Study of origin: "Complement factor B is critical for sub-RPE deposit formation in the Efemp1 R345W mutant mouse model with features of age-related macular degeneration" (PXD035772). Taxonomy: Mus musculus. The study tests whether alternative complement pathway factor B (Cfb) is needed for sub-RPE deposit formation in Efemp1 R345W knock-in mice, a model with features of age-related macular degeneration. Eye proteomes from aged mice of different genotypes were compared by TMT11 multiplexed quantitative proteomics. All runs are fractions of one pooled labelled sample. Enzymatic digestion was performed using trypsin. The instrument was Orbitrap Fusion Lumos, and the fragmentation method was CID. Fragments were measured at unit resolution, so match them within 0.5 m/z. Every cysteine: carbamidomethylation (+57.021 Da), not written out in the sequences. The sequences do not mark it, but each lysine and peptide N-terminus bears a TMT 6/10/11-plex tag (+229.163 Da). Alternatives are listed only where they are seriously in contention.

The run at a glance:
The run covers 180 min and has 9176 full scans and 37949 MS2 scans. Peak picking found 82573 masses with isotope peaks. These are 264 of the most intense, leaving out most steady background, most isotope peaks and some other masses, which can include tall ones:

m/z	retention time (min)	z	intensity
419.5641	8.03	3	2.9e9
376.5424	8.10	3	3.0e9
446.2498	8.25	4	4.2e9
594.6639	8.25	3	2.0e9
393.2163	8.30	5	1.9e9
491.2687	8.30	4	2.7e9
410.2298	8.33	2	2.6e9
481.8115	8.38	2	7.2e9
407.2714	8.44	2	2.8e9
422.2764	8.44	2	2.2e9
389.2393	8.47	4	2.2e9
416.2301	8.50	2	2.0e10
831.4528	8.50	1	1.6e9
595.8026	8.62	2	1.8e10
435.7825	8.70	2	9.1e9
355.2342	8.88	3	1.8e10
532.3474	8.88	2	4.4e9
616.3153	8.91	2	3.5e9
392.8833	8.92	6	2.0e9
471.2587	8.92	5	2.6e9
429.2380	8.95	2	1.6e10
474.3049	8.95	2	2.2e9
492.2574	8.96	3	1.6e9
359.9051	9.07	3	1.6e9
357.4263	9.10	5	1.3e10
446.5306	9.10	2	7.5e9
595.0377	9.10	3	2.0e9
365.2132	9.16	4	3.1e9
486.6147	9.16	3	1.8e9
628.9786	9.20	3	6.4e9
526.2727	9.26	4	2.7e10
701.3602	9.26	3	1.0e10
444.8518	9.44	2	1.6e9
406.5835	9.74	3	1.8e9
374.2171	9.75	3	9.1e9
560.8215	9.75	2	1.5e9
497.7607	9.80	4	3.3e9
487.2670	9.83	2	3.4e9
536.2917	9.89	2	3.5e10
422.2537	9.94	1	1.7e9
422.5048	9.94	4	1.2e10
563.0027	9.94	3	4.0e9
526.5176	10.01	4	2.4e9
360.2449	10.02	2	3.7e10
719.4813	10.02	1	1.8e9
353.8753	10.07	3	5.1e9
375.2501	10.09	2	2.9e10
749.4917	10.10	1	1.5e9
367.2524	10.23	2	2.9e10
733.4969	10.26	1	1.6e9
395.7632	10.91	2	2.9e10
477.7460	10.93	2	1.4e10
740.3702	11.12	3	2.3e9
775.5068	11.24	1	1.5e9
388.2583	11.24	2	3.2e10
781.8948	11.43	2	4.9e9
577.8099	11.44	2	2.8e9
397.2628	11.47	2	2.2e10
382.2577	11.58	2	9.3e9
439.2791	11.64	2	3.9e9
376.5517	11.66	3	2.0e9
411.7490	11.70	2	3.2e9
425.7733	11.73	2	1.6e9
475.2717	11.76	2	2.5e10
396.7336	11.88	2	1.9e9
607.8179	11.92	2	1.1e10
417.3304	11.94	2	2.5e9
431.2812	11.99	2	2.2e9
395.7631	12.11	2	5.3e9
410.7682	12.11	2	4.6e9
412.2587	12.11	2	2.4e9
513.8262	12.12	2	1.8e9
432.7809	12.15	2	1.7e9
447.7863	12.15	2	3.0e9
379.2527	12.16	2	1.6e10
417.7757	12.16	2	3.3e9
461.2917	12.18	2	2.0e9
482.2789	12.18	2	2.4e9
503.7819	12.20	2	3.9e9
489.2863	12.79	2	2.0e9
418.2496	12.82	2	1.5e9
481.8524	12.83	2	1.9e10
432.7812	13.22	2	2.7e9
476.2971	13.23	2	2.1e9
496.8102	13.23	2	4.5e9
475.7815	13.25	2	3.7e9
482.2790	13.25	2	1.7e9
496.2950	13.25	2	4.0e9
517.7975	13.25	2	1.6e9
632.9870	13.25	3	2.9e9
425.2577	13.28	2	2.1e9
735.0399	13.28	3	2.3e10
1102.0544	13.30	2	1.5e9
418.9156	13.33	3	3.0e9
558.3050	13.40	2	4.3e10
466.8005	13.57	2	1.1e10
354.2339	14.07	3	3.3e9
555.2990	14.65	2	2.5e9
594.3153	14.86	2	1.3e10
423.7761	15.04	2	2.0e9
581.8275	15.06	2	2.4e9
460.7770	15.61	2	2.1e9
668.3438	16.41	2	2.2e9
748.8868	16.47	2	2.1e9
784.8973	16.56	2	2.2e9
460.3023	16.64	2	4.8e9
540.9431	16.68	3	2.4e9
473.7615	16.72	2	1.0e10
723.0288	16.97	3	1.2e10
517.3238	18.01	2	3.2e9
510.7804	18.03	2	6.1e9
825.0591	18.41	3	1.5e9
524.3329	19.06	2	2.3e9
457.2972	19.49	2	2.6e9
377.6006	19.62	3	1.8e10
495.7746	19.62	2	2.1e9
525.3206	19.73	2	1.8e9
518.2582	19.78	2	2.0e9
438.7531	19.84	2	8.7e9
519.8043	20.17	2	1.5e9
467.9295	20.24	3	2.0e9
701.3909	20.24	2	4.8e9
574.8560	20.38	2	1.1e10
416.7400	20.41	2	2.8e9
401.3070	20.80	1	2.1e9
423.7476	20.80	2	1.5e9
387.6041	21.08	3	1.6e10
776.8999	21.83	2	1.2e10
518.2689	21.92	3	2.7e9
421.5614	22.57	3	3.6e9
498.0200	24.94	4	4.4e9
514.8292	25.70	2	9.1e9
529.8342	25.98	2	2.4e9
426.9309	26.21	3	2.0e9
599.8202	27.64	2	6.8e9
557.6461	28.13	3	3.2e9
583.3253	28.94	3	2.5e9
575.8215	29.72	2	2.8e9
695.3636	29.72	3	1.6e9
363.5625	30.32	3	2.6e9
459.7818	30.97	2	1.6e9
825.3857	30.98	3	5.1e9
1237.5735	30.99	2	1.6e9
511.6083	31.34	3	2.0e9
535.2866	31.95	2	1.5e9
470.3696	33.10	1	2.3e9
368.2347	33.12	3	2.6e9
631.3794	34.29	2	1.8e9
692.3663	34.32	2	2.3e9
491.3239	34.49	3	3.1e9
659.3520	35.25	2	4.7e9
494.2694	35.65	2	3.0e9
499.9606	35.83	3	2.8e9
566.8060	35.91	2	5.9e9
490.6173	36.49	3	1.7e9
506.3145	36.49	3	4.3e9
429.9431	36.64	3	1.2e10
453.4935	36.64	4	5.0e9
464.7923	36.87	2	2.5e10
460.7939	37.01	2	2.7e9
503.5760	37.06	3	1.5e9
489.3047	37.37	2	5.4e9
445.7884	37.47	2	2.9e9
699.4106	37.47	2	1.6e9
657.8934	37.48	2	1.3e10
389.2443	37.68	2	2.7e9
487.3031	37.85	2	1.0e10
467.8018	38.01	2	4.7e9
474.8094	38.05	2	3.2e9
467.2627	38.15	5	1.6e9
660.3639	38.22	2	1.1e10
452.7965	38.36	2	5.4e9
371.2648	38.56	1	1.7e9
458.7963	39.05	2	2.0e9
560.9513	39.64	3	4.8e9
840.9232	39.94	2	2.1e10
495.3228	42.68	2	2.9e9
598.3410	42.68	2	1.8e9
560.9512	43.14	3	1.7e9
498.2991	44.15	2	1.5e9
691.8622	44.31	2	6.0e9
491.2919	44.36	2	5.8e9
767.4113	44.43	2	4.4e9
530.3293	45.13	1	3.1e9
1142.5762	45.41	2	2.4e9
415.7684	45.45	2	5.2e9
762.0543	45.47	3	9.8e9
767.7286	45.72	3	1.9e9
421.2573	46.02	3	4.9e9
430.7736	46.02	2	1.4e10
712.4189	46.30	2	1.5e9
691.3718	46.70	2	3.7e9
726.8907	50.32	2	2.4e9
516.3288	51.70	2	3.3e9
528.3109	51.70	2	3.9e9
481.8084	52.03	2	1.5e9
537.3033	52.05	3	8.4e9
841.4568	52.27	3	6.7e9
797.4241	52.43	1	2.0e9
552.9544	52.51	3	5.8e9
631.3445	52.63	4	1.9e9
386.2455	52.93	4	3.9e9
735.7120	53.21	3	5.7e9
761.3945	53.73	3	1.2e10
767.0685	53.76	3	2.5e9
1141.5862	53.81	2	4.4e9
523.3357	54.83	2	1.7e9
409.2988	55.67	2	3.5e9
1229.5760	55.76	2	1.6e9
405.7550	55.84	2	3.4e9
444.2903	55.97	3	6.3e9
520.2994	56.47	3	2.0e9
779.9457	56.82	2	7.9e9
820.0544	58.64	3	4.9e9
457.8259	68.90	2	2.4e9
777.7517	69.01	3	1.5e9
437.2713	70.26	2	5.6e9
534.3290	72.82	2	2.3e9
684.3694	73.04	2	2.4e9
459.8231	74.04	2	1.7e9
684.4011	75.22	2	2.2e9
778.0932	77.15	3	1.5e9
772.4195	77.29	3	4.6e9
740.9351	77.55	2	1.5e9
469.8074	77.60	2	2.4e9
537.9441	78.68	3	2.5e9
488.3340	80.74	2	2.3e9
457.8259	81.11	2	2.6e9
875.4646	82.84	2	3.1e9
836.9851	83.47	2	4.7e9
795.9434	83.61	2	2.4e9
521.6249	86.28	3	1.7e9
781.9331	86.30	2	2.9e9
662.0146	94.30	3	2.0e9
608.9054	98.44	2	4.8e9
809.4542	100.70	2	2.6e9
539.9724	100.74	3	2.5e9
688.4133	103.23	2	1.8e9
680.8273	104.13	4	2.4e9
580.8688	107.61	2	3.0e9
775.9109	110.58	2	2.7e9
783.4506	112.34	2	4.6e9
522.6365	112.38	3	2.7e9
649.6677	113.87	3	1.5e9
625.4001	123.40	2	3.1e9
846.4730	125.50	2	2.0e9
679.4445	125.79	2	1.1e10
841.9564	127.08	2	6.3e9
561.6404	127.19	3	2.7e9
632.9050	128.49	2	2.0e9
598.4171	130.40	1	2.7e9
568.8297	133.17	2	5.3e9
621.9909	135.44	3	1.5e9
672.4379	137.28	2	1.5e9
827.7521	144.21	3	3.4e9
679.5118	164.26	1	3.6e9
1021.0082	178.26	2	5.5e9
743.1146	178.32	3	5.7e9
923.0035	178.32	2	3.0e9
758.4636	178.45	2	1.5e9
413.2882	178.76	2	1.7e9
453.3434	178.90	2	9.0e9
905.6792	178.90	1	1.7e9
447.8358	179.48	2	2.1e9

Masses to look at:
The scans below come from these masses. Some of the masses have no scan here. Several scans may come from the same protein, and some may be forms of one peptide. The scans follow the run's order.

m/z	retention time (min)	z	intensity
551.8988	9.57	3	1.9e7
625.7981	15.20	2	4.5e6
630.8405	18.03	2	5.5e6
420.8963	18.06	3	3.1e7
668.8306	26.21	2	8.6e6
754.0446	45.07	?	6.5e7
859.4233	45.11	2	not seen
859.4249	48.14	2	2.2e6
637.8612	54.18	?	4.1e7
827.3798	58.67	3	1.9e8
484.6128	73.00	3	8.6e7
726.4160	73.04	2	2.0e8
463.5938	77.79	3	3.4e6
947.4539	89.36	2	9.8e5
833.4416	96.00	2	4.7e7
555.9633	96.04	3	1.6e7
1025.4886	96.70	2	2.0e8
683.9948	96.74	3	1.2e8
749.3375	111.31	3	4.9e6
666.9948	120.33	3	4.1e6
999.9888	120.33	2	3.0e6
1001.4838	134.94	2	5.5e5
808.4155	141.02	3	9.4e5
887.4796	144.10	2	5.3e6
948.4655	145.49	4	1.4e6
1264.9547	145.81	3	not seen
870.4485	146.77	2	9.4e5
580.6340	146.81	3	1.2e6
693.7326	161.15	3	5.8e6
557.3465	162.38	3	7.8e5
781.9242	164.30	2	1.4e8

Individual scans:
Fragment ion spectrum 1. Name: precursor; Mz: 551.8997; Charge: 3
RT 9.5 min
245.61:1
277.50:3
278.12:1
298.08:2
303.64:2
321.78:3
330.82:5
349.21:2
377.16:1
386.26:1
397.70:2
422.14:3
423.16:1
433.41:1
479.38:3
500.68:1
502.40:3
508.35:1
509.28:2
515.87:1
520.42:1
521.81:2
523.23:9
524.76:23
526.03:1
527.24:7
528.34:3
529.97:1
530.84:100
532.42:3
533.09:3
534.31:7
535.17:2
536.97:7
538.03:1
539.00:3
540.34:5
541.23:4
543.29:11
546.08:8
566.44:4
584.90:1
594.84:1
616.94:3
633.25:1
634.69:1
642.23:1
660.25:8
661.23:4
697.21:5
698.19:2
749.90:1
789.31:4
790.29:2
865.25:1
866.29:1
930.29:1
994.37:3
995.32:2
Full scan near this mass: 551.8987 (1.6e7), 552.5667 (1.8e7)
Ranking:
1. CM[+15.9949]CPAEHTSCR | near certain, 98%
Source protein: Fibulin-5 (Fbln5, Q9WVH9)
Ions assigned: y5(2+) (330.82), y8(2+) (479.38), y4 (523.23), parent-H2O(3+) (546.08), b7(2+) (566.44), b8(2+) (616.94), y5 or b9(2+) (660.25), b3 (697.21), b3 iso1 (698.19), y6 (789.31), y6 iso1 (790.29), b6 (994.37), b6 iso1 (995.32)

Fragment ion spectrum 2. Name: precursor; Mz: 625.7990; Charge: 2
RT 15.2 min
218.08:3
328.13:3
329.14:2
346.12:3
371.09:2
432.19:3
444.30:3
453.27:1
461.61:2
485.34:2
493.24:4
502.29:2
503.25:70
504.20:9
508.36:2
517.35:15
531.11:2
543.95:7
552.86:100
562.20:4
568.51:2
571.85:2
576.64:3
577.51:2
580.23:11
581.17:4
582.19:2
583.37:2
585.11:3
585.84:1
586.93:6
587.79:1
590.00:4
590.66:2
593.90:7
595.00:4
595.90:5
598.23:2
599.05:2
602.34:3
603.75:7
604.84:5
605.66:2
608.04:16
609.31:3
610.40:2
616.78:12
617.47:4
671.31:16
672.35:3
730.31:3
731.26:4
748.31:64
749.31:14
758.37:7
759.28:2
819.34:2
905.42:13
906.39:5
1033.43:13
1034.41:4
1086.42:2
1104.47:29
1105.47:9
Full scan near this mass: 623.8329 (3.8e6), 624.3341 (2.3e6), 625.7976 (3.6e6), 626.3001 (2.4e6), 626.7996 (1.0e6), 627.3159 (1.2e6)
Ranking:
1. DSAPASM[+15.9949]QAQ | near certain, 99%
Source protein: Large ribosomal subunit protein mL43 (Mrpl43, Q5RL20)
Ions assigned: y2 (218.08), y3-H2O (328.13), y3 (346.12), b2 (432.19), y4 (493.24), b3 (503.25), b3 iso1 (504.20), y5-H2O (562.20), y5 (580.23), y5 iso1 (581.17), parent-H2O(2+) (616.78), b5 (671.31), b5 iso1 (672.35), y7-NH3 (731.26), y7 (748.31), y7 iso1 (749.31), b6 (758.37), b6 iso1 (759.28), y8 (819.34), b7 (905.42), b8 (1033.43), b8 iso1 (1034.41), b9 (1104.47), b9 iso1 (1105.47)

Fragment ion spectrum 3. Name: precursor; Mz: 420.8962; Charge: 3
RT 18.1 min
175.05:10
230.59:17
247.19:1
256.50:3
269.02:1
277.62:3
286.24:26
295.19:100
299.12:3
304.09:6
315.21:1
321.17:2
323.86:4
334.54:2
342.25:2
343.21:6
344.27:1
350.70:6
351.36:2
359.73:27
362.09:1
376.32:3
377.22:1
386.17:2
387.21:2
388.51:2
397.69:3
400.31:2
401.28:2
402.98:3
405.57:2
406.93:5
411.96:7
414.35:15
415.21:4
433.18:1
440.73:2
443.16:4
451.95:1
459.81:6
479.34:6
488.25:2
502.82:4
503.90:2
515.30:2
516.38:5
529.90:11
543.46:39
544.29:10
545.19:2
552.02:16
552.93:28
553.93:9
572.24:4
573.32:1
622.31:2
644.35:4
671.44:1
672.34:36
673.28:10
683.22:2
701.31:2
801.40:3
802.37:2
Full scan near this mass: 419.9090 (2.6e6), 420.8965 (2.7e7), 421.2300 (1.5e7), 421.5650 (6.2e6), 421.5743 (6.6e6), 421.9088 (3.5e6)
Ranking:
1. LAEEERER | near certain, 99%
Source protein: Ensconsin (Map7, O88735)
Ions assigned: y1 (175.05), y3(2+) (230.59), y4-H2O(2+) or y2-H2O (286.24), y4(2+) (295.19), y2 (304.09), b1 (343.21), y5(2+) (359.73), b2 (414.35), b2 iso1 (415.21), y3-NH3 (443.16), y7(2+) (459.81), b6(2+) (479.34), a3 (515.30), b7(2+) or b3 (543.46), y4-NH3 (572.24), y4-NH3 iso1 (573.32), b4 (672.34), b4 iso1 (673.28), b5 (801.40), b5 iso1 (802.37)

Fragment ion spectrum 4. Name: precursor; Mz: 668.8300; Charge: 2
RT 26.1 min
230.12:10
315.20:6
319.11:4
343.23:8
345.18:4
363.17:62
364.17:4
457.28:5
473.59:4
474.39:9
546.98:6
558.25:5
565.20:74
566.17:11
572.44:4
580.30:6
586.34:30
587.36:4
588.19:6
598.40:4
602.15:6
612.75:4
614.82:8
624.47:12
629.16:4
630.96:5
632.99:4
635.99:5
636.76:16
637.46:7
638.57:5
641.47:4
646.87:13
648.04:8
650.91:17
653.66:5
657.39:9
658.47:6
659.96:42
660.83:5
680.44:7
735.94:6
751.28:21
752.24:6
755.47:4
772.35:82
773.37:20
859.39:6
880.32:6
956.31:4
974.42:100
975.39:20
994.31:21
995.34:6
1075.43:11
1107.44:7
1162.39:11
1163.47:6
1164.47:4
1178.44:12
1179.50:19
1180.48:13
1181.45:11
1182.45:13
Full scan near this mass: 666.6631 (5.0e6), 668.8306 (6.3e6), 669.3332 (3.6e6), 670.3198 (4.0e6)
Ranking:
1. LNEAN[+0.9840]SDTSR | near certain, 99%
Source protein: Ran-binding protein 3 (Ranbp3, Q9CT10)
Ions assigned: a1 (315.20), b1 (343.23), y3-H2O (345.18), y3 (363.17), y3 iso1 (364.17), b2 (457.28), a3 (558.25), y5 (565.20), y5 iso1 (566.17), b3 (586.34), b3 iso1 (587.36), b4 (657.39), parent-H2O(2+) (659.96), y7 (751.28), y7 iso1 (752.24), b5-NH3 (755.47), b5 (772.35), b5 iso1 (773.37), b6 (859.39), y8 (880.32), b7-H2O (956.31), b7 (974.42), b7 iso1 (975.39), y9 (994.31), y9 iso1 (995.34), b8 (1075.43), b9 (1162.39), b9 iso1 (1163.47)

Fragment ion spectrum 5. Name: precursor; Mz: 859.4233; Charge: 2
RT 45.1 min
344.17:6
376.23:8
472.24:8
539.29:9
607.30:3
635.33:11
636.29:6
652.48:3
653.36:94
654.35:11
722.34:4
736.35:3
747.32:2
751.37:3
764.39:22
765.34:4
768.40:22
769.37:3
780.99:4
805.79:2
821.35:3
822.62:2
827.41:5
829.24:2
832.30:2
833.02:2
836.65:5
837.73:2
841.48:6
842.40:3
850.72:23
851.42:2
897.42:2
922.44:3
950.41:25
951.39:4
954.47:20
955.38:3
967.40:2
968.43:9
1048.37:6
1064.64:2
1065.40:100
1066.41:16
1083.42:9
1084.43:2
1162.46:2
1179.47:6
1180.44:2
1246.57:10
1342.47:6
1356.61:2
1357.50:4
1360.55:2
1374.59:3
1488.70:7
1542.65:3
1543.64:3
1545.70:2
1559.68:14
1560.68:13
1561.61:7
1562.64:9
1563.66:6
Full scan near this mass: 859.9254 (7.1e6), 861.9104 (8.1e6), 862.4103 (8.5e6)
Ranking:
1. NQYEGEN[+0.9840]NYK | very likely, 90%
2. NQYEGENN[+0.9840]YK | long shot, 10%
The fragments leave the site open.
Source protein: Odorant-binding protein 1b (Obp1b, A2AEP0)
Ions assigned (first sequence): b1 (344.17), y1 (376.23), b2 (472.24), y2 (539.29), a3 (607.30), b3 (635.33), y3 (653.36), y3 iso1 (654.35), a4 (736.35), b4-NH3 (747.32), y4-NH3 (751.37), b4 (764.39), b4 iso1 (765.34), y4 (768.40), y4 iso1 (769.37), b5 (821.35), parent-H2O(2+) (850.72), y5 (897.42), a6 (922.44), b6 (950.41), b6 iso1 (951.39), y6 (954.47), y6 iso1 (955.38), b7-NH3 (1048.37), b7 (1065.40), b7 iso1 (1066.41), y7 (1083.42), y7 iso1 (1084.43), b8-NH3 (1162.46), b8 (1179.47), b8 iso1 (1180.44), y8 (1246.57), b9 (1342.47), y9-H2O (1356.61), y9-NH3 (1357.50), y9 (1374.59)

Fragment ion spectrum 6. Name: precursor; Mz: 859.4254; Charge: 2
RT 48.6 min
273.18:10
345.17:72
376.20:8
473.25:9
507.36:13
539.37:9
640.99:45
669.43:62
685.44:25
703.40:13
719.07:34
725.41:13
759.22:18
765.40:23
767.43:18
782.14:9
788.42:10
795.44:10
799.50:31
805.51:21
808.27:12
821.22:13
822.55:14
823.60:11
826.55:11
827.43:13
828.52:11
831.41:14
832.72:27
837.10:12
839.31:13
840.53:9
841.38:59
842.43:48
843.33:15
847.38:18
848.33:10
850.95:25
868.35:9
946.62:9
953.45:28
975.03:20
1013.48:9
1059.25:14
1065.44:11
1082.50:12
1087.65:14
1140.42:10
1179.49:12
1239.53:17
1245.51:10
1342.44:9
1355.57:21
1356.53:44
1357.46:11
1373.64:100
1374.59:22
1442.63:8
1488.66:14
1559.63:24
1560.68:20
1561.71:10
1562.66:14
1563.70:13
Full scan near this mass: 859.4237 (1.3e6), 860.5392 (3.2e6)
The same precursor as scan 5, but 4 min later. A modification may sit on another residue here, which would move the fragments between the two sites. The peaks in common include that scan's b7, b8, b9, y1 and y2.
Ranking:
1. N[+0.9840]QYEGENNYK | very likely, 90%
2. NQ[+0.9840]YEGENNYK | long shot, 10%
The fragments leave the site open.
Source protein: Odorant-binding protein 1b (Obp1b, A2AEP0)
Ions assigned (first sequence): b1 (345.17), y1 (376.20), b2 (473.25), y2 (539.37), b4 (765.40), y4 (767.43), y6 (953.45), b7 (1065.44), y7 (1082.50), b8 (1179.49), y8 (1245.51), b9 (1342.44), y9 (1373.64), y9 iso1 (1374.59)

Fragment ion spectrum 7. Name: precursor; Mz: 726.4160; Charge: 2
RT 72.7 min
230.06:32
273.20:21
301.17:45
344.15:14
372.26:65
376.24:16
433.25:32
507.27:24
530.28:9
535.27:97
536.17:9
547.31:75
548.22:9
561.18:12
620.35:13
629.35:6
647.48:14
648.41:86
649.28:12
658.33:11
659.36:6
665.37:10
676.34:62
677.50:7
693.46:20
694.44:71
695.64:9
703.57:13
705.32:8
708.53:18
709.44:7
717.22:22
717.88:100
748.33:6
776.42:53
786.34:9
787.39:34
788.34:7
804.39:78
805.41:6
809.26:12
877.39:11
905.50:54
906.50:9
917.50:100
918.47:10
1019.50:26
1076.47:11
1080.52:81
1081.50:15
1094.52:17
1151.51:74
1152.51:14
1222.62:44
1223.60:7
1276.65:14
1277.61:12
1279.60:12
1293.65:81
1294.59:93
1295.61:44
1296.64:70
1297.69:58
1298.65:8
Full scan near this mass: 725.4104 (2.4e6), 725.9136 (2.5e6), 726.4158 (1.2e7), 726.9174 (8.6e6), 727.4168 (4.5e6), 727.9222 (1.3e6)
Ranking:
1. AAYLQENGK | near certain, 99%
Source protein: Annexin A1 (Anxa1, P10107)
Ions assigned: a1 (273.20), b1 (301.17), a2 (344.15), b2 (372.26), y1 (376.24), y2 (433.25), a3 (507.27), y3-NH3 (530.28), b3 (535.27), b3 iso1 (536.17), y3 (547.31), y3 iso1 (548.22), a4 (620.35), b4 (648.41), b4 iso1 (649.28), y4-H2O (658.33), y4 (676.34), y4 iso1 (677.50), parent-H2O(2+) (717.22), a5 (748.33), b5 (776.42), y5-H2O (786.34), y5 (804.39), y5 iso1 (805.41), b6 (905.50), b6 iso1 (906.50), y6 (917.50), y6 iso1 (918.47), b7 (1019.50), b8 (1076.47), y7 (1080.52), y7 iso1 (1081.50), y8 (1151.51), y8 iso1 (1152.51)

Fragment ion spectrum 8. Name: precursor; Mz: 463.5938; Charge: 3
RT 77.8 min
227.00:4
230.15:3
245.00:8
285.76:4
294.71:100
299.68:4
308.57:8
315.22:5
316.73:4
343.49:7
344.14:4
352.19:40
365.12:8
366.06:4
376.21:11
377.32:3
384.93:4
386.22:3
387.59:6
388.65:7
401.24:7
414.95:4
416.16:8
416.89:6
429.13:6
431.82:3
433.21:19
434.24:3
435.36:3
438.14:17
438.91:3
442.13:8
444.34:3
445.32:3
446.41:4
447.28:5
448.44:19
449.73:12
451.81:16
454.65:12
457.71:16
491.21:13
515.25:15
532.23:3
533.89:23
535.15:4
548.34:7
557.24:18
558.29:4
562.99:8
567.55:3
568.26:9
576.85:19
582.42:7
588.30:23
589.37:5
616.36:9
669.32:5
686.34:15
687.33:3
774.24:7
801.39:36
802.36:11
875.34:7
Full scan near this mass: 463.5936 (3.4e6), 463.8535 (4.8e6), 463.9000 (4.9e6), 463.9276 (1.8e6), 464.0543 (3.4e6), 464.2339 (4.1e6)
Ranking:
1. DIVEDPDK | very likely, 95%
Source protein: Sarcalumenin (Srl, Q7TQ48)
Ions assigned: y3(2+) (294.71), y4(2+) (352.19), y1 (376.21), y1 iso1 (377.32), b6(2+) (449.73), y2 (491.21), b3 (557.24), b3 iso1 (558.29), y3 (588.30), y3 iso1 (589.37), b4 (686.34), b4 iso1 (687.33), b5 (801.39), b5 iso1 (802.36)

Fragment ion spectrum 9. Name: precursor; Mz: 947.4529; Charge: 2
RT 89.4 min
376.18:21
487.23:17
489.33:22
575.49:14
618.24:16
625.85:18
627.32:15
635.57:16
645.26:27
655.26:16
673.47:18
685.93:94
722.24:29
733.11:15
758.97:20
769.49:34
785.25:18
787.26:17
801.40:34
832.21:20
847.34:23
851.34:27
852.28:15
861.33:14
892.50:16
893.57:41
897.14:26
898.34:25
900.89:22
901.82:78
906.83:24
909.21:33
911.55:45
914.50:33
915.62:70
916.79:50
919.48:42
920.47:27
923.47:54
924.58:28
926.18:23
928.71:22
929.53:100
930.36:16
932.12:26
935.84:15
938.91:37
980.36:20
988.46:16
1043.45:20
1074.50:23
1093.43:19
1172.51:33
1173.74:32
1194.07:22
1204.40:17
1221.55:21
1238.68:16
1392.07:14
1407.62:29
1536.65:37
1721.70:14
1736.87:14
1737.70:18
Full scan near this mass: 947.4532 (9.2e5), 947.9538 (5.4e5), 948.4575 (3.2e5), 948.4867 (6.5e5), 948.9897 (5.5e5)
Ranking:
1. QESVQLEENCLCR | near certain, 99%
Source protein: Protein Wnt-6 (Wnt6, P22727)
Ions assigned: b2 (487.23), a4 (645.26), b4-H2O (655.26), b4 (673.47), y5 (722.24), b5 (801.40), y6 (851.34), y6 iso1 (852.28), b6 (914.50), parent-H2O(2+) (938.91), y7 (980.36), b7 (1043.45), y8 (1093.43), b8 (1172.51), y9 (1221.55), y11 (1407.62), y12 (1536.65)

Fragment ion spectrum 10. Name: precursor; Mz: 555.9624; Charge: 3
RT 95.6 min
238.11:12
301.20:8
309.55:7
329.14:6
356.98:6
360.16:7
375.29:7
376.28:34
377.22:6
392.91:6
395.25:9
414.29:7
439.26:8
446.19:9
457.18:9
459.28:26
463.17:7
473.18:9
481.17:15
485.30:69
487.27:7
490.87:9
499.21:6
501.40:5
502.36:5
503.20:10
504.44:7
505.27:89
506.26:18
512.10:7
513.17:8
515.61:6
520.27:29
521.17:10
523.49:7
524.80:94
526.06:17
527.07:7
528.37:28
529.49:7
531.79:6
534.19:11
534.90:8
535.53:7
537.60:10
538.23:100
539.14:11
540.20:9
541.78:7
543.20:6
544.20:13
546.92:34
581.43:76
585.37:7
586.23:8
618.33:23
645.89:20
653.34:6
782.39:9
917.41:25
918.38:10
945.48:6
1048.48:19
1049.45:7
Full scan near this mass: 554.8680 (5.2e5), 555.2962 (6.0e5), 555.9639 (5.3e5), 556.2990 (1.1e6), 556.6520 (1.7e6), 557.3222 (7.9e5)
Ranking:
1. AEETEQMIEK | near certain, 99%
Source protein: Synaptic vesicle membrane protein VAT-1 homolog-like (Vat1l, Q80TB8)
Ions assigned: b1 (301.20), y4(2+) (375.29), y1 (376.28), y1 iso1 (377.22), b5(2+) (395.25), y5(2+) (439.26), b6(2+) (459.28), y2-H2O (487.27), y2 (505.27), y2 iso1 (506.26), b7(2+) (524.80), b8(2+) (581.43), y3 (618.33), b9(2+) (645.89), b6 (917.41), b6 iso1 (918.38), b7 (1048.48), b7 iso1 (1049.45)

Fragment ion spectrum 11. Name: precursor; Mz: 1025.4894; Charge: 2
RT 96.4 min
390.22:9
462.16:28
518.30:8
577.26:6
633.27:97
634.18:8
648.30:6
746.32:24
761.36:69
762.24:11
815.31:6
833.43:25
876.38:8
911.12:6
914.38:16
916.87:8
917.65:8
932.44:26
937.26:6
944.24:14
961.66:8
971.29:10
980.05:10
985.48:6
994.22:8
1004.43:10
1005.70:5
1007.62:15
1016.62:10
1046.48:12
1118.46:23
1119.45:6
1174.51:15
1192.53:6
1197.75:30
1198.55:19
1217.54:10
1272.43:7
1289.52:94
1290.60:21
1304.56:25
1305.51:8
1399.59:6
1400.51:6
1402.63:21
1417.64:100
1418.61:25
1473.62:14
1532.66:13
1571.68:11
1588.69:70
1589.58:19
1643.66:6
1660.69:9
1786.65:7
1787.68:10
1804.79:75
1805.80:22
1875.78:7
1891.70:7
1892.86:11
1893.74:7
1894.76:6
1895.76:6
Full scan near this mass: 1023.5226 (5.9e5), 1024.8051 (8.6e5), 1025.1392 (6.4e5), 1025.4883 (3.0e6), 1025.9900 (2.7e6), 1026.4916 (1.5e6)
Ranking:
1. CQDLSVNQDLADTDAR | near certain, 99%
Source protein: Annexin A1 (Anxa1, P10107)
Ions assigned: b1 (390.22), y4 (462.16), b2 (518.30), y5 (577.26), b3 (633.27), b3 iso1 (634.18), y6 (648.30), b4 (746.32), y7 (761.36), y7 iso1 (762.24), b5-H2O (815.31), b5 (833.43), y8 (876.38), b6-H2O (914.38), b6 (932.44), y9 (1004.43), parent-H2O(2+) (1016.62), b7 (1046.48), y10 (1118.46), y10 iso1 (1119.45), b8 (1174.51), y11 (1217.54), b9-NH3 (1272.43), b9 (1289.52), b9 iso1 (1290.60), y12 (1304.56), y12 iso1 (1305.51), y13-H2O (1399.59), y13-H2O iso1 (1400.51), b10 (1402.63), y13 (1417.64), y13 iso1 (1418.61), b11 (1473.62), y14 (1532.66), b12-NH3 (1571.68), b12 (1588.69), b12 iso1 (1589.58), y15-NH3 (1643.66), y15 (1660.69), b14-H2O (1786.65), b14-NH3 (1787.68), b14 (1804.79), b14 iso1 (1805.80), b15 (1875.78)

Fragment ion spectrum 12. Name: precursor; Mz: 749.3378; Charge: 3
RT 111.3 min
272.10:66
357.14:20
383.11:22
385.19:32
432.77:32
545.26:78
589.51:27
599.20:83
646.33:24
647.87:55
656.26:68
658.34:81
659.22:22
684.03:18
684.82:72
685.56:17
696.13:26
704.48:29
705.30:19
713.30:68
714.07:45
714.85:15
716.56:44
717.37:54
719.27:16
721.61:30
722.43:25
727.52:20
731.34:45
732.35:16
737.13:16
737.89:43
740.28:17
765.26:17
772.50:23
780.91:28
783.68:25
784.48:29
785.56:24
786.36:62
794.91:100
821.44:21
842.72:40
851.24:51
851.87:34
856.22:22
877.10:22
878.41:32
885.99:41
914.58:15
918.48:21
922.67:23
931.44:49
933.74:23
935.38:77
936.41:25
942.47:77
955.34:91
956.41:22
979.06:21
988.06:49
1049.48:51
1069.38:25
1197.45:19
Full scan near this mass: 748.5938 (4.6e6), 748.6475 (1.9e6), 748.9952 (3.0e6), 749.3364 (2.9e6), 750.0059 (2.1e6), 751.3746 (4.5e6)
Ranking:
1. GDM[+15.9949]M[+15.9949]CVNQNGGYLCIPR | near certain, 99%
Source protein: Fibulin-5 (Fbln5, Q9WVH9)
Ions assigned: y2 (272.10), y3 (385.19), y4 (545.26), y10(2+) (589.51), b8(2+) (599.20), y11(2+) (646.33), b9(2+) (656.26), y5 (658.34), y5 iso1 (659.22), b10(2+) (684.82), y12(2+) or b4 (696.13), b11-H2O(2+) (704.48), b11(2+) (713.30), b12(2+) (794.91), y6 (821.44), b13(2+) (851.24), b5 (856.22), y7 (878.41), b14(2+) (931.44), y8 (935.38), y8 iso1 (936.41), b6 (955.34), b6 iso1 (956.41), b15-H2O(2+) (979.06), b15(2+) (988.06), y9 (1049.48), b7 (1069.38), b8 (1197.45)

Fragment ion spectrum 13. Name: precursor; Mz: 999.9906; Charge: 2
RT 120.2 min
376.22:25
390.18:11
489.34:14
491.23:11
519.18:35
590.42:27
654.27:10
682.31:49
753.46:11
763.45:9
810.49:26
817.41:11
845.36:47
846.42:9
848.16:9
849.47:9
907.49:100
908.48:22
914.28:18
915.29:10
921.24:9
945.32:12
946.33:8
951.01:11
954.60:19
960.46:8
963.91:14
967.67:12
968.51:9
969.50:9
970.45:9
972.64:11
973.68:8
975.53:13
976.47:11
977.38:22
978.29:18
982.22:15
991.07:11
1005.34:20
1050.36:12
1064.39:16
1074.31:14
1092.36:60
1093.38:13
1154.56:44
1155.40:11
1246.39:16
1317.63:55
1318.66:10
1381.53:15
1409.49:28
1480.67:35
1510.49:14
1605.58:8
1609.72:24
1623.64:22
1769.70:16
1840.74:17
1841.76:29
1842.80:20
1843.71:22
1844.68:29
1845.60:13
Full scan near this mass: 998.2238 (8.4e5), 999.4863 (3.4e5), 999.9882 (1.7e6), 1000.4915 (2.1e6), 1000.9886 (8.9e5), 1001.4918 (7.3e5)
Ranking:
1. CEYYCSPGYTLK | near certain, 99%
Source protein: Sushi-repeat-containing protein SRPX (Srpx, Q9R0M3)
Ions assigned: y1 (376.22), b1 (390.18), y2 (489.34), a2 (491.23), b2 (519.18), y3 (590.42), a3 (654.27), b3 (682.31), y4 (753.46), y5 (810.49), a4 (817.41), b4 (845.36), b4 iso1 (846.42), y6 (907.49), y6 iso1 (908.48), a5 (977.38), parent-H2O(2+) (991.07), b5 (1005.34), a6 (1064.39), b6-H2O (1074.31), b6 (1092.36), b6 iso1 (1093.38), y8 (1154.56), y8 iso1 (1155.40), b8 (1246.39), y9 (1317.63), y9 iso1 (1318.66), a9 (1381.53), b9 (1409.49), y10 (1480.67), b10 (1510.49), b11-H2O (1605.58), y11 (1609.72), b11 (1623.64)

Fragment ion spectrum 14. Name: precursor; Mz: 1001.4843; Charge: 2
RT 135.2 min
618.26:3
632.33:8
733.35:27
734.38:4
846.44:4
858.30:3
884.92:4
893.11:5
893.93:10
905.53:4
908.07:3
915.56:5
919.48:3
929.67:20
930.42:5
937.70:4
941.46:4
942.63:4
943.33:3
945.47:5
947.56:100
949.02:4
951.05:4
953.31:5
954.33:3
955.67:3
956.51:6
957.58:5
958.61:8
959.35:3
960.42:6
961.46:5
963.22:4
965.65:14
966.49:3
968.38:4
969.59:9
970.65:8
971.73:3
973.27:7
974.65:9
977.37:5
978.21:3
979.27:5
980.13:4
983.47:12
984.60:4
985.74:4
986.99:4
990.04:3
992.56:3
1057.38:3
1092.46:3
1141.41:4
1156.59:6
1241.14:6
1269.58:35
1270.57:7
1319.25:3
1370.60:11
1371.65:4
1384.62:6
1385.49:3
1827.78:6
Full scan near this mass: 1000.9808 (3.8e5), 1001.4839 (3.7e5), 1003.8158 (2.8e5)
Ranking:
1. ATSEN[+0.9840]LVFYDENVDR | near certain, 99%
Source protein: Odorant-binding protein 1b (Obp1b, A2AEP0)
Ions assigned: b4 (618.26), y5 (632.33), b5 (733.35), b5 iso1 (734.38), b6 (846.44), b7 (945.47), parent-H2O(2+) (992.56), y8 (1057.38), b8 (1092.46), y9 (1156.59), y10 (1269.58), y10 iso1 (1270.57), b10 (1370.60), b10 iso1 (1371.65), y11 (1384.62), y11 iso1 (1385.49), b14 (1827.78)

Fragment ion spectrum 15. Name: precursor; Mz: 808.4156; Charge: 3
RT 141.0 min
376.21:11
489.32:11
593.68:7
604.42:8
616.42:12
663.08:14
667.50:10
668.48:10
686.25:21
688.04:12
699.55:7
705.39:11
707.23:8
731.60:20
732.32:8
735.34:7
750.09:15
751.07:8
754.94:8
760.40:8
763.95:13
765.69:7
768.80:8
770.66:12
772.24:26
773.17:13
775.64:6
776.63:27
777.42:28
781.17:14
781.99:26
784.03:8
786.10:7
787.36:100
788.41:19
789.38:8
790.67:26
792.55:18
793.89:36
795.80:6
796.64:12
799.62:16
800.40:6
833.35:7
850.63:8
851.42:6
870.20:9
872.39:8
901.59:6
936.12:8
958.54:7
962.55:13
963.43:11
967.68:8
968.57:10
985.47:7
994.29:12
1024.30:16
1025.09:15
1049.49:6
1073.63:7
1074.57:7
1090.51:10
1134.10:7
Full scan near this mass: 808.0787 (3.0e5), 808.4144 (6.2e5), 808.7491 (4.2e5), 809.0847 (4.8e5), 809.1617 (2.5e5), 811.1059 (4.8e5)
Ranking:
1. M[+15.9949]PPDYISHFQEQTDLK | near certain, 99%
Source protein: Type II inositol 3,4-bisphosphate 4-phosphatase (Inpp4b, Q6P1Y8)
Ions assigned: y1 (376.21), y2 (489.32), y3 (604.42), b9(2+) (667.50), b4 (686.25), y9(2+) (688.04), y4 (705.39), y10(2+) or b10(2+) (731.60), b11(2+) (795.80), y5 (833.35), y6 or b6 (962.55), y15(2+) or b15(2+) (1024.30), b7 (1049.49), y7-NH3 (1073.63), y7 (1090.51)

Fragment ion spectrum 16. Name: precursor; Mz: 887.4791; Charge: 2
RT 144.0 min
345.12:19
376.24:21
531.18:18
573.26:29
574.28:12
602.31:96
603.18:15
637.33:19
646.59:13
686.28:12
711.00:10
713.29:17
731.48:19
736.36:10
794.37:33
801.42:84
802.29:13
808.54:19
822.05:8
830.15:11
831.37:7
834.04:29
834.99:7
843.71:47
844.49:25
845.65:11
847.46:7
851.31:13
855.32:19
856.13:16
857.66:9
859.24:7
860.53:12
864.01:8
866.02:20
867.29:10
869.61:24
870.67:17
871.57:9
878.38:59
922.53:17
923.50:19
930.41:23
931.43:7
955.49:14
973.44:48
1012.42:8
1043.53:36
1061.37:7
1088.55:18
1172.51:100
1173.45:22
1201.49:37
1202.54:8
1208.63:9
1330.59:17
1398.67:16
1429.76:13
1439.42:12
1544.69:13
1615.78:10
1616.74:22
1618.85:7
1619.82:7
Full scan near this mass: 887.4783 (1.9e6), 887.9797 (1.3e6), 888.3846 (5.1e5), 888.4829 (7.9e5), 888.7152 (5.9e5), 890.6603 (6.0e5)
Ranking:
1. DVELN[+0.9840]ELEPEK | near certain, 99%
Source protein: Amino acid transporter heavy chain SLC3A2 (Slc3a2, P10852)
Ions assigned: b1 (345.12), y1 (376.24), b3 (573.26), b3 iso1 (574.28), y3 (602.31), y3 iso1 (603.18), b4 (686.28), y4-H2O (713.29), y4 (731.48), b5 (801.42), b5 iso1 (802.29), y5 (844.49), y5 iso1 (845.65), parent-H2O(2+) (878.38), b6 (930.41), b6 iso1 (931.43), y6-H2O (955.49), y6 (973.44), b7 (1043.53), y7 (1088.55), b8 (1172.51), b8 iso1 (1173.45), y8 (1201.49), y8 iso1 (1202.54), y9 (1330.59), b10 (1398.67), y10 (1429.76)

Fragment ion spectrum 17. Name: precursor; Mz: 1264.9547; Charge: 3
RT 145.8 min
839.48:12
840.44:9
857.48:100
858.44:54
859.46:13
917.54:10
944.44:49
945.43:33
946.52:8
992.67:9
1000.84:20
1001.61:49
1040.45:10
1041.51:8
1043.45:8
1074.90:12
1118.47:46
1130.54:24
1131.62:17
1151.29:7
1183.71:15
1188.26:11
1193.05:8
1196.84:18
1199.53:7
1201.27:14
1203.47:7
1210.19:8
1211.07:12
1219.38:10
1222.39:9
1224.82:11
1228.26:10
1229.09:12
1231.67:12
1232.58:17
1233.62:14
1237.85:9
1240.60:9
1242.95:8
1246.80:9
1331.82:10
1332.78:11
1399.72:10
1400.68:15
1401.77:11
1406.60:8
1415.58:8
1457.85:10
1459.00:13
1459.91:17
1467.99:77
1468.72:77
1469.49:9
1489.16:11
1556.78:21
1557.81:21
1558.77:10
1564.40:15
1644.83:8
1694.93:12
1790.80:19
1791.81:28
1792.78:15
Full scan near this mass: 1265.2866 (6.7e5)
Ranking:
1. VLSQTVPSSGTNGVSM[+15.9949]PADCTGPATSVSPENLTQR selected as M+2 | toss-up, 45%
2. VLSQTVPSSGTN[+0.9840]GVSM[+15.9949]PADCTGPATSVSPENLTQR selected as M+1 | long shot, 20%
3. VLSQTVPSSGTNGVSM[+15.9949]PADCTGPATSVSPEN[+0.9840]LTQR selected as M+1 | long shot, 15%
Either deamidation, or the instrument picked a heavier isotope.
Source protein: Ran-binding protein 3 (Ranbp3, Q9CT10)
Ions assigned (first sequence): b6-H2O or y7-H2O (839.48), b6 or y7 (857.48), y8 (944.44), y8 iso1 (945.43), y19(2+) (1000.84), y9 (1043.45), y21(2+) (1118.47), y10 (1130.54), y10 iso1 (1131.62), b22(2+) (1196.84), y11 (1231.67), y13 (1399.72), b12 (1400.68), b12 iso1 (1401.77), b13 (1457.85), b28(2+) or y29(2+) (1467.99), b14 (1556.78), b16 (1790.80)

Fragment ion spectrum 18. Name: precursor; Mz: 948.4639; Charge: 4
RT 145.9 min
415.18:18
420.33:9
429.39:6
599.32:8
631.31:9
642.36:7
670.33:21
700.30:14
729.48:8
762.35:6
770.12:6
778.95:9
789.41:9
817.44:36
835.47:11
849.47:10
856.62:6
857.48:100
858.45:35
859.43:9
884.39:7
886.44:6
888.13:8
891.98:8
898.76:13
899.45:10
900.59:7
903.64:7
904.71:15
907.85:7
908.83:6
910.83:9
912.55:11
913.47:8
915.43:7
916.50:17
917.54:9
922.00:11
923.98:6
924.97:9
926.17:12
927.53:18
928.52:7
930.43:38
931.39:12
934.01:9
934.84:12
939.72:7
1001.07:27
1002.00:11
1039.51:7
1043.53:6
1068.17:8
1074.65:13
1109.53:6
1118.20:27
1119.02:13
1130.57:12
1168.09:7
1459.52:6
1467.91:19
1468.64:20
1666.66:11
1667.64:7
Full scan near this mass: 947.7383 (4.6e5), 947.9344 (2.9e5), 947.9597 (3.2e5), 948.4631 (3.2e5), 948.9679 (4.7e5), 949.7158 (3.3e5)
Ranking:
1. VLSQTVPSSGTNGVSM[+15.9949]PADCTGPATSVSPENLTQR | very likely, 90%
Source protein: Ran-binding protein 3 (Ranbp3, Q9CT10)
Ions assigned: y5 (631.31), y13(2+) (700.30), y7 or b6 (857.48), y17-H2O(2+) (907.85), y8-NH3 (927.53), y8-NH3 iso1 (928.52), y19(2+) (1001.07), y9 (1043.53), y20(2+) (1074.65), y21(2+) (1118.20), y10 (1130.57), b28(2+) or y29(2+) (1467.91)

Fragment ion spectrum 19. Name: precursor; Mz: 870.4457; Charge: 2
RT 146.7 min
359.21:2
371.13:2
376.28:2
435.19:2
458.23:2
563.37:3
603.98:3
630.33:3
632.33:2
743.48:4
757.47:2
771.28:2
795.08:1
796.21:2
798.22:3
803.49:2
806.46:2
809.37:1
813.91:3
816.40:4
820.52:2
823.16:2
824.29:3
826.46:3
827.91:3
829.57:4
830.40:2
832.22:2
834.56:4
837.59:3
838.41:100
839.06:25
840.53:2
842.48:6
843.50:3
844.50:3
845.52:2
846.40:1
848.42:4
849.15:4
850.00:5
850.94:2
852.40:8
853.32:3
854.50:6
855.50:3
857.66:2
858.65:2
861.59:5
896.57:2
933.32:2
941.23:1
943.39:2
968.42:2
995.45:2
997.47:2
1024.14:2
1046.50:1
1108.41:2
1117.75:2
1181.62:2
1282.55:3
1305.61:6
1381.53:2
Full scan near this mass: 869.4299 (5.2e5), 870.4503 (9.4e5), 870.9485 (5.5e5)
Ranking:
1. EVTALTSQMDM[+15.9949]LR | very likely, 85%
Source protein: CAP-Gly domain-containing linker protein 2 (Clip2, Q9Z0H8)
Ions assigned: y3 (435.19), b2 (458.23), b4 (630.33), b5 (743.48), b6-H2O (826.46), b6 (844.50), parent-H2O(2+) (861.59), y11 (1282.55), b10 (1305.61)

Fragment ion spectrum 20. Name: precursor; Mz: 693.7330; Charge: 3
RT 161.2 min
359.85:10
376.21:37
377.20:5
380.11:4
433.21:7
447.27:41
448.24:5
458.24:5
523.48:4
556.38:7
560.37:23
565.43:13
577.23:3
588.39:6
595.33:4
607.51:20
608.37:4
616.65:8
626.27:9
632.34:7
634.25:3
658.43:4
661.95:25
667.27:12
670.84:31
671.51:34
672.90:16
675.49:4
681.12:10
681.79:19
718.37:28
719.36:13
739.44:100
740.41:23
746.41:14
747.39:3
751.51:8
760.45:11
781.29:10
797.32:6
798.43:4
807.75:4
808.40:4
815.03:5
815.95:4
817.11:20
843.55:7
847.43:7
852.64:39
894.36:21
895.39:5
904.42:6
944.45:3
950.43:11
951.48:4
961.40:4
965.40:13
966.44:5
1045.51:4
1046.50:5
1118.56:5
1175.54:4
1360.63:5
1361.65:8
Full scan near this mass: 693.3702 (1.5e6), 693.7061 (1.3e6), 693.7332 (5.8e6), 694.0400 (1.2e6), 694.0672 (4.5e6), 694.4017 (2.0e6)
Ranking:
1. DLPALPGGPAGGTGELAK | near certain, 99%
Source protein: Endonuclease G, mitochondrial (Endog, O08600)
Ions assigned: y1 (376.21), y1 iso1 (377.20), y2 (447.27), y2 iso1 (448.24), b2 (458.24), y10-H2O(2+) (556.38), y3 (560.37), y10(2+) (565.43), b11(2+) (588.39), b12(2+) (616.65), b4 (626.27), b13-H2O(2+) (658.43), y13-H2O(2+) (661.95), b13(2+) (667.27), y13(2+) (670.84), y14-H2O(2+) (718.37), b5 (739.44), b5 iso1 (740.41), y5 (746.41), y5 iso1 (747.39), b15-H2O(2+) (751.51), b15(2+) (760.45), b16(2+) (817.11), b17-H2O(2+) (843.55), y6 (847.43), b17(2+) (852.64), y7 (904.42), y8-NH3 (944.45), b8 (950.43), b8 iso1 (951.48), y8 (961.40), b10 (1118.56), b11 (1175.54)

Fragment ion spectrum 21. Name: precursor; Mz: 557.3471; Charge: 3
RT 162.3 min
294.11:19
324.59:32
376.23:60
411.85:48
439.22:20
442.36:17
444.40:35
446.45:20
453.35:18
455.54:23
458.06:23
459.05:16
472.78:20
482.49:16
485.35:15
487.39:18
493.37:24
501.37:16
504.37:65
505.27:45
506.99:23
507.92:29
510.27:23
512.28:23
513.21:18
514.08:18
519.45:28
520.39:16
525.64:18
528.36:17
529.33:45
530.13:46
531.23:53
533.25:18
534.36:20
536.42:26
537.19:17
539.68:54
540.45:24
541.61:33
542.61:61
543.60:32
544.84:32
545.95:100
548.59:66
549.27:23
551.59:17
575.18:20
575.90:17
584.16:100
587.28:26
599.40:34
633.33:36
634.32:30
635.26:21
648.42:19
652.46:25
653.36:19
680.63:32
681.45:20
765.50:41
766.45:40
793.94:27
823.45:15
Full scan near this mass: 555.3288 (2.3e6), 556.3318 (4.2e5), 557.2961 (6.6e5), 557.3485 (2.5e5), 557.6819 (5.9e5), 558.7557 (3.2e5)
Ranking:
1. VLPLIGSQEQK | near certain, 99%
Source protein: Isoform 3 of Kinesin-like protein KIF1B (Kif1b, Q60575-3)
Ions assigned: y1 (376.23), b6(2+) (411.85), b2 (442.36), y6(2+) (453.35), b7(2+) (455.54), y2 (504.37), y7(2+) or b8-H2O(2+) (510.27), b8(2+) (519.45), parent-H2O(3+) (551.59), b9(2+) (584.16), y3 (633.33), b4 (652.46), b5 (765.50)

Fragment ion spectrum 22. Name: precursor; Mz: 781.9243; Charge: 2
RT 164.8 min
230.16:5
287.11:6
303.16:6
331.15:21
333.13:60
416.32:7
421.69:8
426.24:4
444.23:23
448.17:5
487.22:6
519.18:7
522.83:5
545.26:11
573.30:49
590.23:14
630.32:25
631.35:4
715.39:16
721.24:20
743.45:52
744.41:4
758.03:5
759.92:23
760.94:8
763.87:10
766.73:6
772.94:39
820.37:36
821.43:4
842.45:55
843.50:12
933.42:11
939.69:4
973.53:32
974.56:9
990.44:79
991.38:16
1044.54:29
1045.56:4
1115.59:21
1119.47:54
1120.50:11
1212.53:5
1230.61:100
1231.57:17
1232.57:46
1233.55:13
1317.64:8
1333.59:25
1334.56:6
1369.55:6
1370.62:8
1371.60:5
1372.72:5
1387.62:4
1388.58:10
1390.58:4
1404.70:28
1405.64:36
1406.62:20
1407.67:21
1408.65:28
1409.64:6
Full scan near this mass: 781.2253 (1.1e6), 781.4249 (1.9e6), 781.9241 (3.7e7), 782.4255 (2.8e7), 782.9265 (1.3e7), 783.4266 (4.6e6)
Ranking:
1. TIEGIVMAADSAR | near certain, 99%
Source protein: Sarcalumenin (Srl, Q7TQ48)
Ions assigned: a1 (303.16), b1 (331.15), y3 (333.13), a2 (416.32), b2-H2O (426.24), b2 (444.23), y4 (448.17), y5 (519.18), a3 (545.26), b3 (573.30), y6 (590.23), b4 (630.32), b4 iso1 (631.35), a5 (715.39), y7 (721.24), b5 (743.45), b5 iso1 (744.41), parent-H2O(2+) (772.94), y8 (820.37), y8 iso1 (821.43), b6 (842.45), b6 iso1 (843.50), y9 (933.42), b7 (973.53), b7 iso1 (974.56), y10 (990.44), y10 iso1 (991.38), b8 (1044.54), b8 iso1 (1045.56), b9 (1115.59), y11 (1119.47), y11 iso1 (1120.50), b10-H2O (1212.53), b10 (1230.61), b10 iso1 (1231.57), y12 (1232.57), y12 iso1 (1233.55), b11 (1317.64), b12-H2O (1370.62), b12-H2O iso1 (1371.60), b12 (1388.58)

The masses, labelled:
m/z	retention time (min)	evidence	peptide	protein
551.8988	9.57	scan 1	CM[+15.9949]CPAEHTSCR	Fbln5
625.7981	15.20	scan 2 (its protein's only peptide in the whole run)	DSAPASM[+15.9949]QAQ	Mrpl43 (rests on one peptide)
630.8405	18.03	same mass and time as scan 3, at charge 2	LAEEERER	Map7
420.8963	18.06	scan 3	LAEEERER	Map7
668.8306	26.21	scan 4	LNEAN[+0.9840]SDTSR	Ranbp3
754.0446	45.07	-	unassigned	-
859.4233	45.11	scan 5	NQYEGEN[+0.9840]NYK (site uncertain)	Obp1b
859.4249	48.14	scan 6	N[+0.9840]QYEGENNYK (site uncertain)	Obp1b
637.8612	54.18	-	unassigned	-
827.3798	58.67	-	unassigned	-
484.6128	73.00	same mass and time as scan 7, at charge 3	AAYLQENGK	Anxa1
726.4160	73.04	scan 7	AAYLQENGK	Anxa1
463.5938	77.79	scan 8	DIVEDPDK	Srl
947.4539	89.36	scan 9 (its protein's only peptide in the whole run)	QESVQLEENCLCR	Wnt6 (rests on one peptide)
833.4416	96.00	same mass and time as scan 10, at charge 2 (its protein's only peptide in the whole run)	AEETEQMIEK	Vat1l (rests on one peptide)
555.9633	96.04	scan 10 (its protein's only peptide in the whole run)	AEETEQMIEK	Vat1l (rests on one peptide)
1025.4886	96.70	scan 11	CQDLSVNQDLADTDAR	Anxa1
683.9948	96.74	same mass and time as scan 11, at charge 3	CQDLSVNQDLADTDAR	Anxa1
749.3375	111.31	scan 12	GDM[+15.9949]M[+15.9949]CVNQNGGYLCIPR	Fbln5
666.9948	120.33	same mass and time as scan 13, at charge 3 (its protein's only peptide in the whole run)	CEYYCSPGYTLK	Srpx (rests on one peptide)
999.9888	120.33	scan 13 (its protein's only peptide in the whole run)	CEYYCSPGYTLK	Srpx (rests on one peptide)
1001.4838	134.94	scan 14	ATSEN[+0.9840]LVFYDENVDR	Obp1b
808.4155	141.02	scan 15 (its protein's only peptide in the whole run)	M[+15.9949]PPDYISHFQEQTDLK	Inpp4b (rests on one peptide)
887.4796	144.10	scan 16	DVELN[+0.9840]ELEPEK	Slc3a2
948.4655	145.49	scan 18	VLSQTVPSSGTNGVSM[+15.9949]PADCTGPATSVSPENLTQR	Ranbp3
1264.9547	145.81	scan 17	VLSQTVPSSGTNGVSM[+15.9949]PADCTGPATSVSPENLTQR selected as M+2 (uncertain)	Ranbp3
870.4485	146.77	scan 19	EVTALTSQMDM[+15.9949]LR	Clip2
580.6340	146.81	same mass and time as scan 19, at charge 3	EVTALTSQMDM[+15.9949]LR	Clip2
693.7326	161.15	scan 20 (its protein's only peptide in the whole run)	DLPALPGGPAGGTGELAK	Endog (rests on one peptide)
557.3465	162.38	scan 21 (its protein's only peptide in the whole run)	VLPLIGSQEQK	Kif1b (rests on one peptide)
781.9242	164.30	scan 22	TIEGIVMAADSAR	Srl

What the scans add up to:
- Scans 1 and 12: 2 peptides of Fibulin-5 (Fbln5, Q9WVH9). These scans cover residues 55-71 and 332-342 of its 448 residues.
- Scans 4, 17 and 18: 2 peptides of Ran-binding protein 3 (Ranbp3, Q9CT10). These scans cover residues 111-145 and 261-270 of its 491 residues.
- Scans 5, 6 and 14: 2 peptides of Odorant-binding protein 1b (Obp1b, A2AEP0). These scans cover residues 94-103 and 107-121 of its 171 residues.
- Scans 7 and 11: 2 peptides of Annexin A1 (Anxa1, P10107). These scans cover residues 82-90 and 189-204 of its 346 residues.
- Scans 8 and 22: 2 peptides of Sarcalumenin (Srl, Q7TQ48). These scans cover residues 144-156 and 369-376 of its 472 residues.